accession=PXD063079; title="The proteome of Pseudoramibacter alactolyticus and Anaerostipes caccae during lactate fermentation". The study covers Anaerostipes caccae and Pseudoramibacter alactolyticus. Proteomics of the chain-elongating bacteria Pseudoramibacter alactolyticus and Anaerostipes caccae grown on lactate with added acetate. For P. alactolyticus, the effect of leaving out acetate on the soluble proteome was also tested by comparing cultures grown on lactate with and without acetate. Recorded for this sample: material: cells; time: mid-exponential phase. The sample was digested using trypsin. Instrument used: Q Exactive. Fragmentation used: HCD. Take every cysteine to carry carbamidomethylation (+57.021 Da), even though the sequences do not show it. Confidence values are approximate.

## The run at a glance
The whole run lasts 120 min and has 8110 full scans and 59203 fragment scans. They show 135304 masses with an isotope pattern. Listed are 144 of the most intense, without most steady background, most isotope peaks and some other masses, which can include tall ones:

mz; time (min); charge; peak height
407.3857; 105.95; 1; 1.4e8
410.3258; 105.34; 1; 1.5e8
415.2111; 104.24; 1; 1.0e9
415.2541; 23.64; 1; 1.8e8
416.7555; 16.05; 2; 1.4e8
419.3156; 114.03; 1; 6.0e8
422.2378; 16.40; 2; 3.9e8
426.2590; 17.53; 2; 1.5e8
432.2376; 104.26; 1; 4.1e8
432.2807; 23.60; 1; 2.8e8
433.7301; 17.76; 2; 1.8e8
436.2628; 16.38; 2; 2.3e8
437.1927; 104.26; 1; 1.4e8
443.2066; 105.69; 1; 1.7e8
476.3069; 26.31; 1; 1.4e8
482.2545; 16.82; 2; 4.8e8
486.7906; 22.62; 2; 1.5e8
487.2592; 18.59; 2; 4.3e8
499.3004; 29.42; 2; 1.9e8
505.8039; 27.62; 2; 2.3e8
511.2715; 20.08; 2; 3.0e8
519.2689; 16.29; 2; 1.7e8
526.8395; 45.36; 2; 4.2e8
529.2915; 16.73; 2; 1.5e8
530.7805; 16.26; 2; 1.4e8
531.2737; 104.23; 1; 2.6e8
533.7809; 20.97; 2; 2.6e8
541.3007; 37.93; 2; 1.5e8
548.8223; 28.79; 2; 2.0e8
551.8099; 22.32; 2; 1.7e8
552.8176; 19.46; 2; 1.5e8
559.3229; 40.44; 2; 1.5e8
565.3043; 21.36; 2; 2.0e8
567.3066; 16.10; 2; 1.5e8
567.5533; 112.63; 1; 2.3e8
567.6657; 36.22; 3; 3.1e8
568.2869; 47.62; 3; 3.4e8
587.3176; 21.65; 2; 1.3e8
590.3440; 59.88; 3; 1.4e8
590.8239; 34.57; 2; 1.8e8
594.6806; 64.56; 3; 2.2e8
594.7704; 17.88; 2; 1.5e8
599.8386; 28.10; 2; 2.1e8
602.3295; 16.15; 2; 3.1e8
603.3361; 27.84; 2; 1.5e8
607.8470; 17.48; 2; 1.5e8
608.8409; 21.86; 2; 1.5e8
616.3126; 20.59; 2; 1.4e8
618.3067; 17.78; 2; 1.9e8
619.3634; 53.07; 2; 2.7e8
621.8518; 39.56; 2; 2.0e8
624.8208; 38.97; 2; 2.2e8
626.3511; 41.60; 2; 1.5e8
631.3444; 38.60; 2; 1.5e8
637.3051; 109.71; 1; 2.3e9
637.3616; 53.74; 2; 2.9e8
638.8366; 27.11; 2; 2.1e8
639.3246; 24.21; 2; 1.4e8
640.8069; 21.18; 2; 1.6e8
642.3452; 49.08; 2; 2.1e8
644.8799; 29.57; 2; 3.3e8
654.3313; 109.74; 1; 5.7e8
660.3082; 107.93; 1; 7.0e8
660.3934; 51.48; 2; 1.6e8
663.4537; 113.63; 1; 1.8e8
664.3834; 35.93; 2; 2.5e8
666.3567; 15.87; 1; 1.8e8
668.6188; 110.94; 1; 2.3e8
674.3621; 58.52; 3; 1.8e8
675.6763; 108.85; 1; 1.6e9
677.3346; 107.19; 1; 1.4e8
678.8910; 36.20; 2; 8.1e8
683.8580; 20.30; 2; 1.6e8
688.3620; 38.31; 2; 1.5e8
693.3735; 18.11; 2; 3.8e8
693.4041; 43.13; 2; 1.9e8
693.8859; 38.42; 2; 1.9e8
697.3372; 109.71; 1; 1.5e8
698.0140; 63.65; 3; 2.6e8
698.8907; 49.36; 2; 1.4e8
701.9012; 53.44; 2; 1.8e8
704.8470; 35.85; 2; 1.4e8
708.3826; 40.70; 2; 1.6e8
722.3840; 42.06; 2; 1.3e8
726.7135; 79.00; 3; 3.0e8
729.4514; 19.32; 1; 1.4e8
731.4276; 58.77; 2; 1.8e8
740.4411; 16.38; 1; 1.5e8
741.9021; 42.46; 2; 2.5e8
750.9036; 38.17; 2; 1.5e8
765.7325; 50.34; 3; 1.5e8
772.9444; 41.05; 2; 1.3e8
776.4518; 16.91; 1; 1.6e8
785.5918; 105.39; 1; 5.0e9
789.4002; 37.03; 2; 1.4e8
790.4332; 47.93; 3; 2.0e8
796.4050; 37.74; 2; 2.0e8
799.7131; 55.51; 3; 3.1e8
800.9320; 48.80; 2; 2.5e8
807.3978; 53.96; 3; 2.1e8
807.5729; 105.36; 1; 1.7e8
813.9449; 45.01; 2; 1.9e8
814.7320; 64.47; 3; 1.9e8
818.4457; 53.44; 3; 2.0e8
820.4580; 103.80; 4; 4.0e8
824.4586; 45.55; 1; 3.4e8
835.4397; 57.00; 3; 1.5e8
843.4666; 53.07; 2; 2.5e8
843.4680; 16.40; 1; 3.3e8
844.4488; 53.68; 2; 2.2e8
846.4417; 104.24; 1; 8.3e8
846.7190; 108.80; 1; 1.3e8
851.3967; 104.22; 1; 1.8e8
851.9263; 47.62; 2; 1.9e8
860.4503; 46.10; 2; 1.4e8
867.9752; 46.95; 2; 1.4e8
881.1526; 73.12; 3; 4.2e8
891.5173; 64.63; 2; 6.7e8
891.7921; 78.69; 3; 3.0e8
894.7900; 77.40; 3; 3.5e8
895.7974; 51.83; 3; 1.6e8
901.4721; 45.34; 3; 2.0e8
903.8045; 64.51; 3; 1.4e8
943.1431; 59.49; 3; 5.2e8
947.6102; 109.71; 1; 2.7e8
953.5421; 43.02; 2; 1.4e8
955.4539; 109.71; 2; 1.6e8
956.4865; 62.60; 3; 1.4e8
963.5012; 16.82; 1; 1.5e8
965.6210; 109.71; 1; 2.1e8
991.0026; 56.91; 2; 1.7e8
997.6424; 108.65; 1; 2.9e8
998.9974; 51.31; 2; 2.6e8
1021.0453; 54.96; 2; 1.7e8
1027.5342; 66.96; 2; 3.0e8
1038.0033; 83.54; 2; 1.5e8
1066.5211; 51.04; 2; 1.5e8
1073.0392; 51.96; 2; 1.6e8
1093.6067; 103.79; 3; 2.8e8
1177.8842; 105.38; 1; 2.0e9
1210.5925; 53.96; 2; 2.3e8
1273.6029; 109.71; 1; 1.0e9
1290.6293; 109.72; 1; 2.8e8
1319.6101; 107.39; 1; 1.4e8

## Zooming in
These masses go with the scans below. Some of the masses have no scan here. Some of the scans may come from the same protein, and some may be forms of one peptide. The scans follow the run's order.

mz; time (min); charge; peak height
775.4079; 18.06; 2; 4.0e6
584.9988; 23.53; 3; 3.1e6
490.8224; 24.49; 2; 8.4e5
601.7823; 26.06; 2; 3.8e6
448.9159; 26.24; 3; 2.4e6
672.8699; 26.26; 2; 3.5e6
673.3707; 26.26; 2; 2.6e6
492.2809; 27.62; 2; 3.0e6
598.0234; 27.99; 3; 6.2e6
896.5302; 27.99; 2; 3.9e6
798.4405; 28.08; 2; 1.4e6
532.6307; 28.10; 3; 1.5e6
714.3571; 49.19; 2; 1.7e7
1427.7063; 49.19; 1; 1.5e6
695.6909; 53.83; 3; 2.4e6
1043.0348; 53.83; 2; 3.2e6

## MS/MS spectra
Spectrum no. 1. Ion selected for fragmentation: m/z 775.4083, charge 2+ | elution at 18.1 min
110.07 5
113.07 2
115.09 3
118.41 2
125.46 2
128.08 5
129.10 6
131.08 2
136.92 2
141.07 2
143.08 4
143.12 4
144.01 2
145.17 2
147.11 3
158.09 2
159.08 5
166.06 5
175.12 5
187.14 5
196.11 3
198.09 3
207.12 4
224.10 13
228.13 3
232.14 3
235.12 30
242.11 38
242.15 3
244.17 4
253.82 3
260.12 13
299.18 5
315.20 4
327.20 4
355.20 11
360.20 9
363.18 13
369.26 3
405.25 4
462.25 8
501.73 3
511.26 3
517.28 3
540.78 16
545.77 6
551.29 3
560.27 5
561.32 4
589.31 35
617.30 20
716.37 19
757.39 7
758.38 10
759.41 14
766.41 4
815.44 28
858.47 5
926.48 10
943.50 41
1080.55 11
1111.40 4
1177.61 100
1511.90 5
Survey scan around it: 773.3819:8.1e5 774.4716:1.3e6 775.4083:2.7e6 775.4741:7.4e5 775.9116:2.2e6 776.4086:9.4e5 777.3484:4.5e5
Labelled peaks:
175.12 y_1 +R
232.14 y_2 +G
360.20 y_4 +GA
560.27 y_6 +AE
617.30 y_7 +G
716.37 y_8 +V
815.44 y_9 +V
943.50 y_10 +Q
1080.55 y_11 +H
540.78 y_11²⁺
1177.61 y_12 +P
589.31 y_12²⁺
159.08 b_2 +GT
260.12 b_3 +T
158.09 y_1-NH3
926.48 y_10-NH3
141.07 b_2-H2O
242.11 b_3-H2O
355.20 b_4-H2O
131.08 a_2
766.41 p-H2O²⁺
207.12 int(PH-CO)
228.13 int(QV)
235.12 int(PH)
327.20 int(QVV)
363.18 int(PHQ)
462.25 int(PHQV)
561.32 int(PHQVV)
110.07 H immonium
Leading candidate: GTTIPHQVVGAEGAGR
Reliability: confident, 99%
Source protein: Small ribosomal subunit protein uS5 (rpsE, E6MHK9)

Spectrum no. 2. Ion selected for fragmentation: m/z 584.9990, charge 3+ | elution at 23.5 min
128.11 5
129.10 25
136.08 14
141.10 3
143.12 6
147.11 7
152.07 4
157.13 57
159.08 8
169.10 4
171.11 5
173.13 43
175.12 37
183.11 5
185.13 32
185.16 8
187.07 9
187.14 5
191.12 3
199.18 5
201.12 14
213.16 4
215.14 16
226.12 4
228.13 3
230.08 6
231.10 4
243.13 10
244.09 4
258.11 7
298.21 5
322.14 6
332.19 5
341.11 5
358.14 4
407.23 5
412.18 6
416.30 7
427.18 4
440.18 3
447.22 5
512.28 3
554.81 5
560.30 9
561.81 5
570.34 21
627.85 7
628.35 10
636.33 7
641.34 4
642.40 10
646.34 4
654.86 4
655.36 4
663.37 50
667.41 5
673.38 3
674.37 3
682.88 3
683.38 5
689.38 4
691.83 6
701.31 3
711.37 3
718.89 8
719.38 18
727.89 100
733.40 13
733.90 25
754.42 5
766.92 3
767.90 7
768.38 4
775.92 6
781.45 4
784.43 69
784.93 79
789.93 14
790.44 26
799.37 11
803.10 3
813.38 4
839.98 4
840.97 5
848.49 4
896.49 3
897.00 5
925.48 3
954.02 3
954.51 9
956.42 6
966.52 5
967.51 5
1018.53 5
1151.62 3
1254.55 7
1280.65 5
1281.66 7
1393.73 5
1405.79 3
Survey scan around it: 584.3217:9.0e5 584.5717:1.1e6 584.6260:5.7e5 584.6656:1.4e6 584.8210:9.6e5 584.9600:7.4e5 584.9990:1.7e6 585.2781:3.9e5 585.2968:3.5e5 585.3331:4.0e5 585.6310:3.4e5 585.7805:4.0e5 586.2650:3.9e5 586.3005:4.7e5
Labelled peaks:
175.12 y_1 +R
416.30 y_3 +LK
642.40 y_5 +PE
570.34 y_9²⁺
627.85 y_10²⁺ +D
663.37 y_11²⁺ +A
727.89 y_12²⁺ +E
784.43 y_13²⁺ +I
840.97 y_14²⁺ +L
185.13 b_2 +AL
298.21 b_3 +I
654.86 y_11-NH3²⁺
718.89 y_12-H2O²⁺
719.38 y_12-NH3²⁺
775.92 y_13-NH3²⁺
157.13 a_2
159.08 int(AD-CO)
187.07 int(AD)
215.14 int(IE-CO)
228.13 int(NL)
230.08 int(DN)
243.13 int(IE)
628.35 y_10²⁺ 13C
655.36 y_11-NH3²⁺ 13C
784.93 y_13²⁺ 13C
Leading candidate: ALIEADNNLRPELKR picked at isotope +1
Reliability: confident, 99%
Source protein: Small ribosomal subunit protein uS9 (rpsI, E6MHJ0)

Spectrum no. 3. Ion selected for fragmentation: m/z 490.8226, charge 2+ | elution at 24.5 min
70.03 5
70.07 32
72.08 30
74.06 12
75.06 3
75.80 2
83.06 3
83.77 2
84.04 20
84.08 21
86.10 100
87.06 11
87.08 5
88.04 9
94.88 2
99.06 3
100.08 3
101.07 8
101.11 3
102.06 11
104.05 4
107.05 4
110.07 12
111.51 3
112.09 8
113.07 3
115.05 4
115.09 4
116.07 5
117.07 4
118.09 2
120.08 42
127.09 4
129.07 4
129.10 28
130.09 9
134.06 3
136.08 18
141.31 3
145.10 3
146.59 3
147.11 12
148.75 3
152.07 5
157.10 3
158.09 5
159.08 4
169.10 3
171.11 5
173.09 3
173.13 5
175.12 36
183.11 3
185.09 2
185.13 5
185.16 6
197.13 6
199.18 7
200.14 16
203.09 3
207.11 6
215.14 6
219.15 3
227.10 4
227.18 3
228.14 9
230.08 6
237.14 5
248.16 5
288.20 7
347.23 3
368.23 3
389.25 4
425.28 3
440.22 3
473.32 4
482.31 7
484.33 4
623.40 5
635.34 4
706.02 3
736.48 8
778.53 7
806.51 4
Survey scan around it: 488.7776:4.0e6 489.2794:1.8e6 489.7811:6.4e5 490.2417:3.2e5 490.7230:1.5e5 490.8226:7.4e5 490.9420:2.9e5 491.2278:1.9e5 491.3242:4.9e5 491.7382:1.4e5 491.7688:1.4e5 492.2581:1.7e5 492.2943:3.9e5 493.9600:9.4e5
Labelled peaks:
175.12 y_1 +R
288.20 y_2 +L
484.33 y_4 +VP
228.14 b_2 +NL
347.23 b_6²⁺
806.51 b_7 +L
158.09 y_1-NH3
368.23 y_3-NH3
623.40 y_5-NH3
736.48 y_6-NH3
425.28 y_7-NH3²⁺
87.06 a_1
200.14 a_2
778.53 a_7
482.31 p-NH3²⁺
197.13 int(VP)
199.18 int(LI-CO)
227.18 int(LI)
70.07 P immonium
72.08 V immonium
86.10 L/I immonium
112.09 R-NH3 immonium
Leading candidate: NLIRVPLR
Reliability: probable, 85%
Source protein: Small ribosomal subunit protein uS5 (rpsE, E6MHK9)

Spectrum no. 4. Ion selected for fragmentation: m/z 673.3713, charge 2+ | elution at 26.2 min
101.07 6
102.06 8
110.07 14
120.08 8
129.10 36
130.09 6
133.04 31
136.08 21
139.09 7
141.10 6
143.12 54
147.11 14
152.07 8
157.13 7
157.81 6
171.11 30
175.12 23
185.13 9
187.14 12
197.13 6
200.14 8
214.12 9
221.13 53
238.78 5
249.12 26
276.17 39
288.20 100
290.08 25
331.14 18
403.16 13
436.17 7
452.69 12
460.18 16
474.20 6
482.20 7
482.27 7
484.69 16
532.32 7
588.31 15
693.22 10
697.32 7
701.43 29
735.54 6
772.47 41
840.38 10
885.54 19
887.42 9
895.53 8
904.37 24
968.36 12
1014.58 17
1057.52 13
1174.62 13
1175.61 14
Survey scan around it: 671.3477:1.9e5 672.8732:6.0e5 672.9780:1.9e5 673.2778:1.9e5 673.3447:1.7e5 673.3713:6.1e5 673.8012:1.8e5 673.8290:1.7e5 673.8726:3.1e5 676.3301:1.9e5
Labelled peaks:
175.12 y_1 +R
288.20 y_2 +I
701.43 y_6
772.47 y_7 +A
885.54 y_8 +L
1174.62 y_10 +CE
171.11 b_2 +AV
331.14 b_3 +C
460.18 b_4 +E
1057.52 b_10
143.12 a_2
157.13 int(LA-CO)
185.13 int(LA)
290.08 int(CE)
403.16 int(CEL)
474.20 int(CELA)
102.06 E immonium
133.04 C(cam) immonium
Leading candidate: AVCELAGIKDIR picked at isotope +1
Reliability: confident, 99%
Source protein: Small ribosomal subunit protein uS5 (rpsE, E6MHK9)

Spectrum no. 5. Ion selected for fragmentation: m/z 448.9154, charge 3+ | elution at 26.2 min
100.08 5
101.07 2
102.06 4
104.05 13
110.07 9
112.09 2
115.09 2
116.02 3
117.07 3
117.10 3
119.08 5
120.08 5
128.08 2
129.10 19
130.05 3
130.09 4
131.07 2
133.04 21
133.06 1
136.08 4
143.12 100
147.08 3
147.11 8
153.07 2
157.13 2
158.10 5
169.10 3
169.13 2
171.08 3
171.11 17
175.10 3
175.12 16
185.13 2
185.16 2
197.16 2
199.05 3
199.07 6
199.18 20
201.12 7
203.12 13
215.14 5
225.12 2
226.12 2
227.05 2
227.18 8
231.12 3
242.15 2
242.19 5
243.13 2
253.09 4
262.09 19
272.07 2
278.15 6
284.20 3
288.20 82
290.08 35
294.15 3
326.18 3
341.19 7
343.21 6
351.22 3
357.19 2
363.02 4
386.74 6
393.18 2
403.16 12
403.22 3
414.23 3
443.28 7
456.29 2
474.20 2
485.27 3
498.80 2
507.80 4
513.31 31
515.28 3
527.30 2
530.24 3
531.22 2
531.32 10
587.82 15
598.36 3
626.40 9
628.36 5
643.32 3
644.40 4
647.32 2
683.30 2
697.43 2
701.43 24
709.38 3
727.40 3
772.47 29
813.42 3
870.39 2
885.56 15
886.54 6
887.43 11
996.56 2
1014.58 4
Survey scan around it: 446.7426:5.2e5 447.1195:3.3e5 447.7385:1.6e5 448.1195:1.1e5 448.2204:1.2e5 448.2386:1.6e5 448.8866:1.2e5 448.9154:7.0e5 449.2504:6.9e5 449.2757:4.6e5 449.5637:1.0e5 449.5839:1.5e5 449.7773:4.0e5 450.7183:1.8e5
Labelled peaks:
175.12 y_1 +R
288.20 y_2 +I
403.22 y_3 +D
531.32 y_4 +K
644.40 y_5 +I
701.43 y_6 +G
351.22 y_6²⁺
772.47 y_7 +A
386.74 y_7²⁺
885.56 y_8 +L
443.28 y_8²⁺
507.80 y_9²⁺ +E
587.82 y_10²⁺ +C
171.11 b_2 +AV
513.31 y_4-H2O
626.40 y_5-H2O
498.80 y_9-H2O²⁺
143.12 a_2
157.13 int(LA-CO)
185.13 int(LA)
215.14 int(EL-CO)
225.12 int(EL-H2O)
242.15 int(LAG)
242.19 int(IK)
243.13 int(EL)
262.09 int(CE-CO)
272.07 int(CE-H2O)
290.08 int(CE)
403.16 int(CEL)
414.23 int(GIKD)
474.20 int(CELA)
102.06 E immonium
112.09 R-NH3 immonium
133.04 C(cam) immonium
Leading candidate: AVCELAGIKDIR
Reliability: confident, 99%
Source protein: Small ribosomal subunit protein uS5 (rpsE, E6MHK9)

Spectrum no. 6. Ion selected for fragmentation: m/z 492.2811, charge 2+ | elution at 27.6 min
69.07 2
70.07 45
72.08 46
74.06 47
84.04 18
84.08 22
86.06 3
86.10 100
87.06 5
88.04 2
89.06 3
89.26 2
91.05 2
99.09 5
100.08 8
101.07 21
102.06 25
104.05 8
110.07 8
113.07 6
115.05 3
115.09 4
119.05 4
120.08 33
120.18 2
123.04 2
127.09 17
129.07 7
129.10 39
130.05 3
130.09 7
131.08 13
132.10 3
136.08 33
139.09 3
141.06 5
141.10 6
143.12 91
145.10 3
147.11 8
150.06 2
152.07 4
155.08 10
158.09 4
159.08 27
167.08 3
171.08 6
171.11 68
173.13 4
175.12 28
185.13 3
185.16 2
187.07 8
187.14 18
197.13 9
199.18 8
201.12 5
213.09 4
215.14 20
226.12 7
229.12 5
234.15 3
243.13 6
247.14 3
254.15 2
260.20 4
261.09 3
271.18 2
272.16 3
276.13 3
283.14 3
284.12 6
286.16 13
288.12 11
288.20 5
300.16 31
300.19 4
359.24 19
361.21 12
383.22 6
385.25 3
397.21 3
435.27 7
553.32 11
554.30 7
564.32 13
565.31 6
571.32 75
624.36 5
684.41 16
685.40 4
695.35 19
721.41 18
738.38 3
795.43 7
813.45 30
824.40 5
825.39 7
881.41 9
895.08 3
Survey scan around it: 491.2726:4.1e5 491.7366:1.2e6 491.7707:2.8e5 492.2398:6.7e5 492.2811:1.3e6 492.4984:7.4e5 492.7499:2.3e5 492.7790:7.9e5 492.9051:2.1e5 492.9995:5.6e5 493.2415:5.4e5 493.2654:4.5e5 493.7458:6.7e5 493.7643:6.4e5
Labelled peaks:
175.12 y_1 +R
288.20 y_2 +I
359.24 y_3 +A
571.32 y_5 +PD
286.16 y_5²⁺
684.41 y_6 +I
813.45 y_7 +E
171.11 b_2 +AV
300.16 b_3 +E
158.09 y_1-NH3
271.18 y_2-NH3
143.12 a_2
159.08 int(DA-CO)
185.13 int(AI)
187.07 int(DA)
201.12 int(VE-CO)
213.09 int(PD)
215.14 int(EI-CO)
229.12 int(VE)
243.13 int(EI)
284.12 int(PDA)
397.21 int(IPDA)
70.07 P immonium
72.08 V immonium
84.04 E-H2O immonium
86.10 L/I immonium
88.04 D immonium
102.06 E immonium
Leading candidate: AVEIPDAIR
Reliability: likely, 80%
Source protein: Small ribosomal subunit protein uS5 (rpsE, E6MHK9), if the peptide is right

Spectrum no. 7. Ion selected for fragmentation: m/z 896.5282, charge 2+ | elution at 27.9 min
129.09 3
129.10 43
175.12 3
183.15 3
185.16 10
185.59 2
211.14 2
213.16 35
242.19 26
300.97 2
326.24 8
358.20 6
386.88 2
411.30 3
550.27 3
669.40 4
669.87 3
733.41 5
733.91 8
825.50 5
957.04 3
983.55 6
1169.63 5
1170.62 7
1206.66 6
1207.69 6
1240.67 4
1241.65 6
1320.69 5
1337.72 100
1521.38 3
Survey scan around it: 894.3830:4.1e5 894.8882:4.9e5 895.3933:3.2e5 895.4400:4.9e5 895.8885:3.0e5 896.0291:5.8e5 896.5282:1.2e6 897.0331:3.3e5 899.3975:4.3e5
Labelled peaks:
175.12 y_1 +R
669.40 y_7
825.50 y_9 +GV
983.55 y_11 +GT
1169.63 y_13 +GE
1240.67 y_14 +A
1337.72 y_15 +P
733.41 y_16²⁺ +K
213.16 b_2 +VL
326.24 b_3 +L
1320.69 y_15-NH3
185.16 a_2
242.19 int(LK)
733.91 y_16²⁺ 13C
Leading candidate: VLLKPAGEGTGVIAGGPVR picked at isotope +1
Reliability: confident, 99%
Source protein: Small ribosomal subunit protein uS5 (rpsE, E6MHK9)

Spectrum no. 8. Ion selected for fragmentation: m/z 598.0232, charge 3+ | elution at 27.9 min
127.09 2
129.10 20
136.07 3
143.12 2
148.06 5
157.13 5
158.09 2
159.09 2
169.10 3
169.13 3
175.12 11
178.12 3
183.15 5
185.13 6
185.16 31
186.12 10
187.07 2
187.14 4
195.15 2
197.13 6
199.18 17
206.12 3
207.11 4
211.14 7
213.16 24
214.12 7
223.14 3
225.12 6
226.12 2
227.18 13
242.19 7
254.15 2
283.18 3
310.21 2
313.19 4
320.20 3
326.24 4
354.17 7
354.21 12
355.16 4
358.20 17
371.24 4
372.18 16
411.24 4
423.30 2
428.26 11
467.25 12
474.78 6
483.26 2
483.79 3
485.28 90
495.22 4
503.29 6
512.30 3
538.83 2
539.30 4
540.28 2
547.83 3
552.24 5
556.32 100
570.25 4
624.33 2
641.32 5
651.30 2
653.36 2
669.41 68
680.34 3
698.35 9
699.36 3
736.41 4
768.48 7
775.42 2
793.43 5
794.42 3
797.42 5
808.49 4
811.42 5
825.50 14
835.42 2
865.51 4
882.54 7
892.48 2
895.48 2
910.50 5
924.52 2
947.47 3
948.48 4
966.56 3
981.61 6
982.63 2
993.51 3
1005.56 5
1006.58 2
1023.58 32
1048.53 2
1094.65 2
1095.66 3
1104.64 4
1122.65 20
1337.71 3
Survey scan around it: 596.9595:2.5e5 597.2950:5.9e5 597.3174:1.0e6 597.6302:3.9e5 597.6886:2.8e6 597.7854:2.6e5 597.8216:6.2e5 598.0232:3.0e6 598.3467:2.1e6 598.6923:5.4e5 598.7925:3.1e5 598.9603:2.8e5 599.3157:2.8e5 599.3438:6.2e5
Labelled peaks:
175.12 y_1 +R
371.24 y_3 +PV
186.12 y_3²⁺
428.26 y_4 +G
485.28 y_5 +G
556.32 y_6 +A
669.41 y_7 +I
768.48 y_8 +V
825.50 y_9 +G
1337.71 y_15
213.16 b_2 +VL
326.24 b_3 +L
808.49 b_8
865.51 b_9 +G
966.56 b_10 +T
483.79 b_10²⁺
1023.58 b_11 +G
512.30 b_11²⁺
1122.65 b_12 +V
158.09 y_1-NH3
354.21 y_3-NH3
411.24 y_4-NH3
206.12 y_4-NH3²⁺
539.30 y_6-NH3
195.15 b_2-H2O
474.78 b_10-H2O²⁺
1005.56 b_11-H2O
503.29 b_11-H2O²⁺
1104.64 b_12-H2O
185.16 a_2
157.13 int(IA-CO)
169.10 int(PA)
169.13 int(PV-CO)
185.13 int(IA)
187.07 int(GE)
197.13 int(PV)
199.18 int(LL-CO)
226.12 int(PAG)
227.18 int(LL)
242.19 int(LK)
254.15 int(GPV)
355.16 int(PAGE)
Leading candidate: VLLKPAGEGTGVIAGGPVR picked at isotope +1
Reliability: confident, 99%
Source protein: Small ribosomal subunit protein uS5 (rpsE, E6MHK9)

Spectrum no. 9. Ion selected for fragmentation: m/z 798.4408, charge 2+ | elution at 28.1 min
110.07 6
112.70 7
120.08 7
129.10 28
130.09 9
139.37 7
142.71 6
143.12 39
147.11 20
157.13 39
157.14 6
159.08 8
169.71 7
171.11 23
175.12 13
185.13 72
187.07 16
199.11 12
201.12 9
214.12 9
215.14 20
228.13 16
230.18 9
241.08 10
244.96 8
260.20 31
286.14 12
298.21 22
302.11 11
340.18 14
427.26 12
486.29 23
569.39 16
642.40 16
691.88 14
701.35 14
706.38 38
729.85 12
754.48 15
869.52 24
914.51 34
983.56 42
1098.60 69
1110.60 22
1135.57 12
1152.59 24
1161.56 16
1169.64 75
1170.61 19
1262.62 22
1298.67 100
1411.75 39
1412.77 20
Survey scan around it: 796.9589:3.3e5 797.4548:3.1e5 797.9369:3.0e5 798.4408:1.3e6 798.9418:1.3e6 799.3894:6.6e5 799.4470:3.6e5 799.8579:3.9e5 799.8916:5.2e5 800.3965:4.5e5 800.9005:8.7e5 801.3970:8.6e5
Labelled peaks:
147.11 y_1 +K
260.20 y_2 +L
486.29 y_4 +PE
642.40 y_5 +R
869.52 y_7 +NL
983.56 y_8 +N
1098.60 y_9 +D
1169.64 y_10 +A
1298.67 y_11 +E
1411.75 y_12 +I
706.38 y_12²⁺
185.13 b_2 +AL
298.21 b_3 +I
427.26 b_4 +E
1110.60 b_10
129.10 y_1-H2O
130.09 y_1-NH3
1152.59 y_10-NH3
157.13 a_2
159.08 int(AD-CO)
187.07 int(AD)
228.13 int(NL)
340.18 int(PEL)
Leading candidate: ALIEADNNLRPELK
Reliability: confident, 99%
Source protein: Small ribosomal subunit protein uS9 (rpsI, E6MHJ0)

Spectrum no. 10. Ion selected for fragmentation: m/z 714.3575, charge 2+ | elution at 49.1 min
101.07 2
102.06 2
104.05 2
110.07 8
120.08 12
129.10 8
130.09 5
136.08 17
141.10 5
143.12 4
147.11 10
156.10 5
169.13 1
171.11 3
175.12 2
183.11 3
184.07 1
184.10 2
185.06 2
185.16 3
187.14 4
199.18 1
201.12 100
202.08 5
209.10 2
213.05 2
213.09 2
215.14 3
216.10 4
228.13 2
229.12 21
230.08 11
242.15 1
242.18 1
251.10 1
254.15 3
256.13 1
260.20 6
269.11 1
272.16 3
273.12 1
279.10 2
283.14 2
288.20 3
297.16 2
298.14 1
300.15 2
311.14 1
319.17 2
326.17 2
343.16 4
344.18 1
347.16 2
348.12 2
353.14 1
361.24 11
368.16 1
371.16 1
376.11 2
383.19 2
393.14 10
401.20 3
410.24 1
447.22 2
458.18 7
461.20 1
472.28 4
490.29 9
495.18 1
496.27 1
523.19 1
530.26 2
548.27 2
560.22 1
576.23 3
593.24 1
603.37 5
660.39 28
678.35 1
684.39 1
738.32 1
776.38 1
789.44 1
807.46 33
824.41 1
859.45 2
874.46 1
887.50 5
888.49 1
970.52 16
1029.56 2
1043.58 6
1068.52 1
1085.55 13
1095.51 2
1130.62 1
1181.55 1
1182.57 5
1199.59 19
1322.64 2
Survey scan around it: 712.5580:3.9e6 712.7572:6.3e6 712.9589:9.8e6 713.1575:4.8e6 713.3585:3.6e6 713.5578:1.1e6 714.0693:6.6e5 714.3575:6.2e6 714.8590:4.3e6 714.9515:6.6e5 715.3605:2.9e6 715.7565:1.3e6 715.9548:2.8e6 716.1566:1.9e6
Labelled peaks:
147.11 y_1 +K
260.20 y_2 +L
361.24 y_3 +T
490.29 y_4 +E
603.37 y_5 +L
660.39 y_6 +G
807.46 y_7 +F
970.52 y_8 +Y
1085.55 y_9 +D
228.13 b_2 +NI
343.16 b_3 +D
458.18 b_4 +D
129.10 y_1-H2O
130.09 y_1-NH3
242.18 y_2-H2O
472.28 y_4-H2O
1068.52 y_9-NH3
1182.57 y_10-H2O
300.15 int(GLE)
326.17 int(LET-H2O)
344.18 int(LET)
368.16 int(YFG)
401.20 int(GLET)
447.22 int(FGLE)
102.06 E immonium
120.08 F immonium
136.08 Y immonium
Leading candidate: NIDDYFGLETLK
Reliability: confident, 99%
Source protein: Small ribosomal subunit protein uS9 (rpsI, E6MHJ0)

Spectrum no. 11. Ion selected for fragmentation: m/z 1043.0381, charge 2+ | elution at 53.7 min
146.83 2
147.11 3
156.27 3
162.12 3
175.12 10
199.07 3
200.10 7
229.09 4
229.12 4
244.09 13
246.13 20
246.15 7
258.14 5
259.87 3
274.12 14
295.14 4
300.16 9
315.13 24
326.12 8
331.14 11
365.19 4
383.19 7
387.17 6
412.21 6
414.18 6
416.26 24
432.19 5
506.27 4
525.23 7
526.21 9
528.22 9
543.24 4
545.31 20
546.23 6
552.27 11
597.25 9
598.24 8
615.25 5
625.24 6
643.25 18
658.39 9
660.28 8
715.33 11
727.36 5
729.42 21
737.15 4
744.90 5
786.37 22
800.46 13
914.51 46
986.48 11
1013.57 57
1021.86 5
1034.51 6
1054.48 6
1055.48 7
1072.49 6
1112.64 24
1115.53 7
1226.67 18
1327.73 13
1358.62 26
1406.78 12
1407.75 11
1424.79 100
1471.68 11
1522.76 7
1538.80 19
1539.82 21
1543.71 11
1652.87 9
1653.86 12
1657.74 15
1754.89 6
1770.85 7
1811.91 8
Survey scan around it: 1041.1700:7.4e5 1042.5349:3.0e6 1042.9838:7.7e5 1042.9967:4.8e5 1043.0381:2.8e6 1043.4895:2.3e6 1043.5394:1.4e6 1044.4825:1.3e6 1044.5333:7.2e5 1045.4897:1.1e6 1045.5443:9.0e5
Labelled peaks:
175.12 y_1 +R
416.26 y_4 +GLA
545.31 y_5 +E
658.39 y_6 +I
729.42 y_7 +A
800.46 y_8 +A
914.51 y_9 +N
1013.57 y_10 +V
1112.64 y_11 +V
1226.67 y_12 +N
1327.73 y_13 +T
1424.79 y_14 +P
1652.87 y_16 +NN
274.12 b_2 +CL
331.14 b_3 +G
432.19 b_4 +T
546.23 b_5 +N
660.28 b_6 +N
1406.78 y_14-H2O
1407.75 y_14-NH3
414.18 b_4-H2O
528.22 b_5-H2O
643.25 b_6-NH3
246.13 a_2
229.09 int(NN)
300.16 int(IEG)
1653.86 y_16 13C
Leading candidate: CLGTNNPTNVVNAAIEGLAR picked at isotope +1
Reliability: confident, 99%
Source protein: Small ribosomal subunit protein uS5 (rpsE, E6MHK9)

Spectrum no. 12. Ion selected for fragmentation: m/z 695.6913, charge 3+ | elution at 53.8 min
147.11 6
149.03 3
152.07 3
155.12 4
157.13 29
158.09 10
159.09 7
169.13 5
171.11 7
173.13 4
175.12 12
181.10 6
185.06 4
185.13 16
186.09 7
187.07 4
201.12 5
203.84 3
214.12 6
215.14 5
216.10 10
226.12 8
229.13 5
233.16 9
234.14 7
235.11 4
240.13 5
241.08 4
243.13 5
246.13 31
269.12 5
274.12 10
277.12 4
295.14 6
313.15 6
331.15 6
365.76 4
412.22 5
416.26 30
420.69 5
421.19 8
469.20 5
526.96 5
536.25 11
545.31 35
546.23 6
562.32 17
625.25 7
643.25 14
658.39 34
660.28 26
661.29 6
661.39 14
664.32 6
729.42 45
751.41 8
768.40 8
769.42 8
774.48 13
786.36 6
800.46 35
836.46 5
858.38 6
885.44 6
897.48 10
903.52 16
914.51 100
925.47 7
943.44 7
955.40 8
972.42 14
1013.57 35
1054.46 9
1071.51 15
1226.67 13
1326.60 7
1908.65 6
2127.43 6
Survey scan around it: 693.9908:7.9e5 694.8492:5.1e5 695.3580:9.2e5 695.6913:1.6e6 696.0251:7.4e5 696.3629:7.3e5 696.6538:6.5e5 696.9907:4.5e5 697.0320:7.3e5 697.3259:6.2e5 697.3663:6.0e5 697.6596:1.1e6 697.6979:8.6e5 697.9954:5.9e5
Labelled peaks:
175.12 y_1 +R
416.26 y_4 +GLA
545.31 y_5 +E
658.39 y_6 +I
729.42 y_7 +A
800.46 y_8 +A
914.51 y_9 +N
1013.57 y_10 +V
1226.67 y_12 +NV
274.12 b_2 +CL
331.15 b_3 +G
546.23 b_5 +TN
660.28 b_6 +N
858.38 b_8 +PT
972.42 b_9 +N
1071.51 b_10 +V
158.09 y_1-NH3
229.13 y_2-NH3
897.48 y_9-NH3
643.25 b_6-NH3
955.40 b_9-NH3
1054.46 b_10-NH3
246.13 a_2
157.13 int(AI-CO)
171.11 int(LG)
185.13 int(AI)
186.09 int(NA)
187.07 int(EG)
214.12 int(NV)
215.14 int(IE-CO)
216.10 int(TN)
243.13 int(IE)
295.14 int(NPT-H2O)
313.15 int(NPT)
Leading candidate: CLGTNNPTNVVNAAIEGLAR picked at isotope +1
Reliability: confident, 99%
Source protein: Small ribosomal subunit protein uS5 (rpsE, E6MHK9)

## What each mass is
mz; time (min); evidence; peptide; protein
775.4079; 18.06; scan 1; GTTIPHQVVGAEGAGR; rpsE
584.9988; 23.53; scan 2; ALIEADNNLRPELKR picked at isotope +1; rpsI
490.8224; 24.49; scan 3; NLIRVPLR; rpsE
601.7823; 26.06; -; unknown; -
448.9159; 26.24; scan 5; AVCELAGIKDIR; rpsE
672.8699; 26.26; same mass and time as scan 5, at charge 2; AVCELAGIKDIR; rpsE
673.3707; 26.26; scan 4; AVCELAGIKDIR picked at isotope +1; rpsE
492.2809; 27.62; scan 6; AVEIPDAIR (uncertain); rpsE, if the peptide is right
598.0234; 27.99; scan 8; VLLKPAGEGTGVIAGGPVR picked at isotope +1; rpsE
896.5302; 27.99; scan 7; VLLKPAGEGTGVIAGGPVR picked at isotope +1; rpsE
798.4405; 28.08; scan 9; ALIEADNNLRPELK; rpsI
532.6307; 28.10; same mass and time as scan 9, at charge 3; ALIEADNNLRPELK; rpsI
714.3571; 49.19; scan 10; NIDDYFGLETLK; rpsI
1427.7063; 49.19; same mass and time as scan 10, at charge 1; NIDDYFGLETLK; rpsI
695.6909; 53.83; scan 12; CLGTNNPTNVVNAAIEGLAR picked at isotope +1; rpsE
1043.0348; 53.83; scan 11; CLGTNNPTNVVNAAIEGLAR picked at isotope +1; rpsE

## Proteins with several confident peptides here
- Scans 1, 3, 4, 5, 7, 8, 11 and 12: 5 peptides of Small ribosomal subunit protein uS5 (rpsE, E6MHK9). These scans cover residues 72-126 and 129-148 of its 168 residues. Scan 6 may belong here too.
- Scans 2, 9 and 10: 3 peptides of Small ribosomal subunit protein uS9 (rpsI, E6MHJ0). These scans cover residues 34-45 and 86-100 of its 130 residues.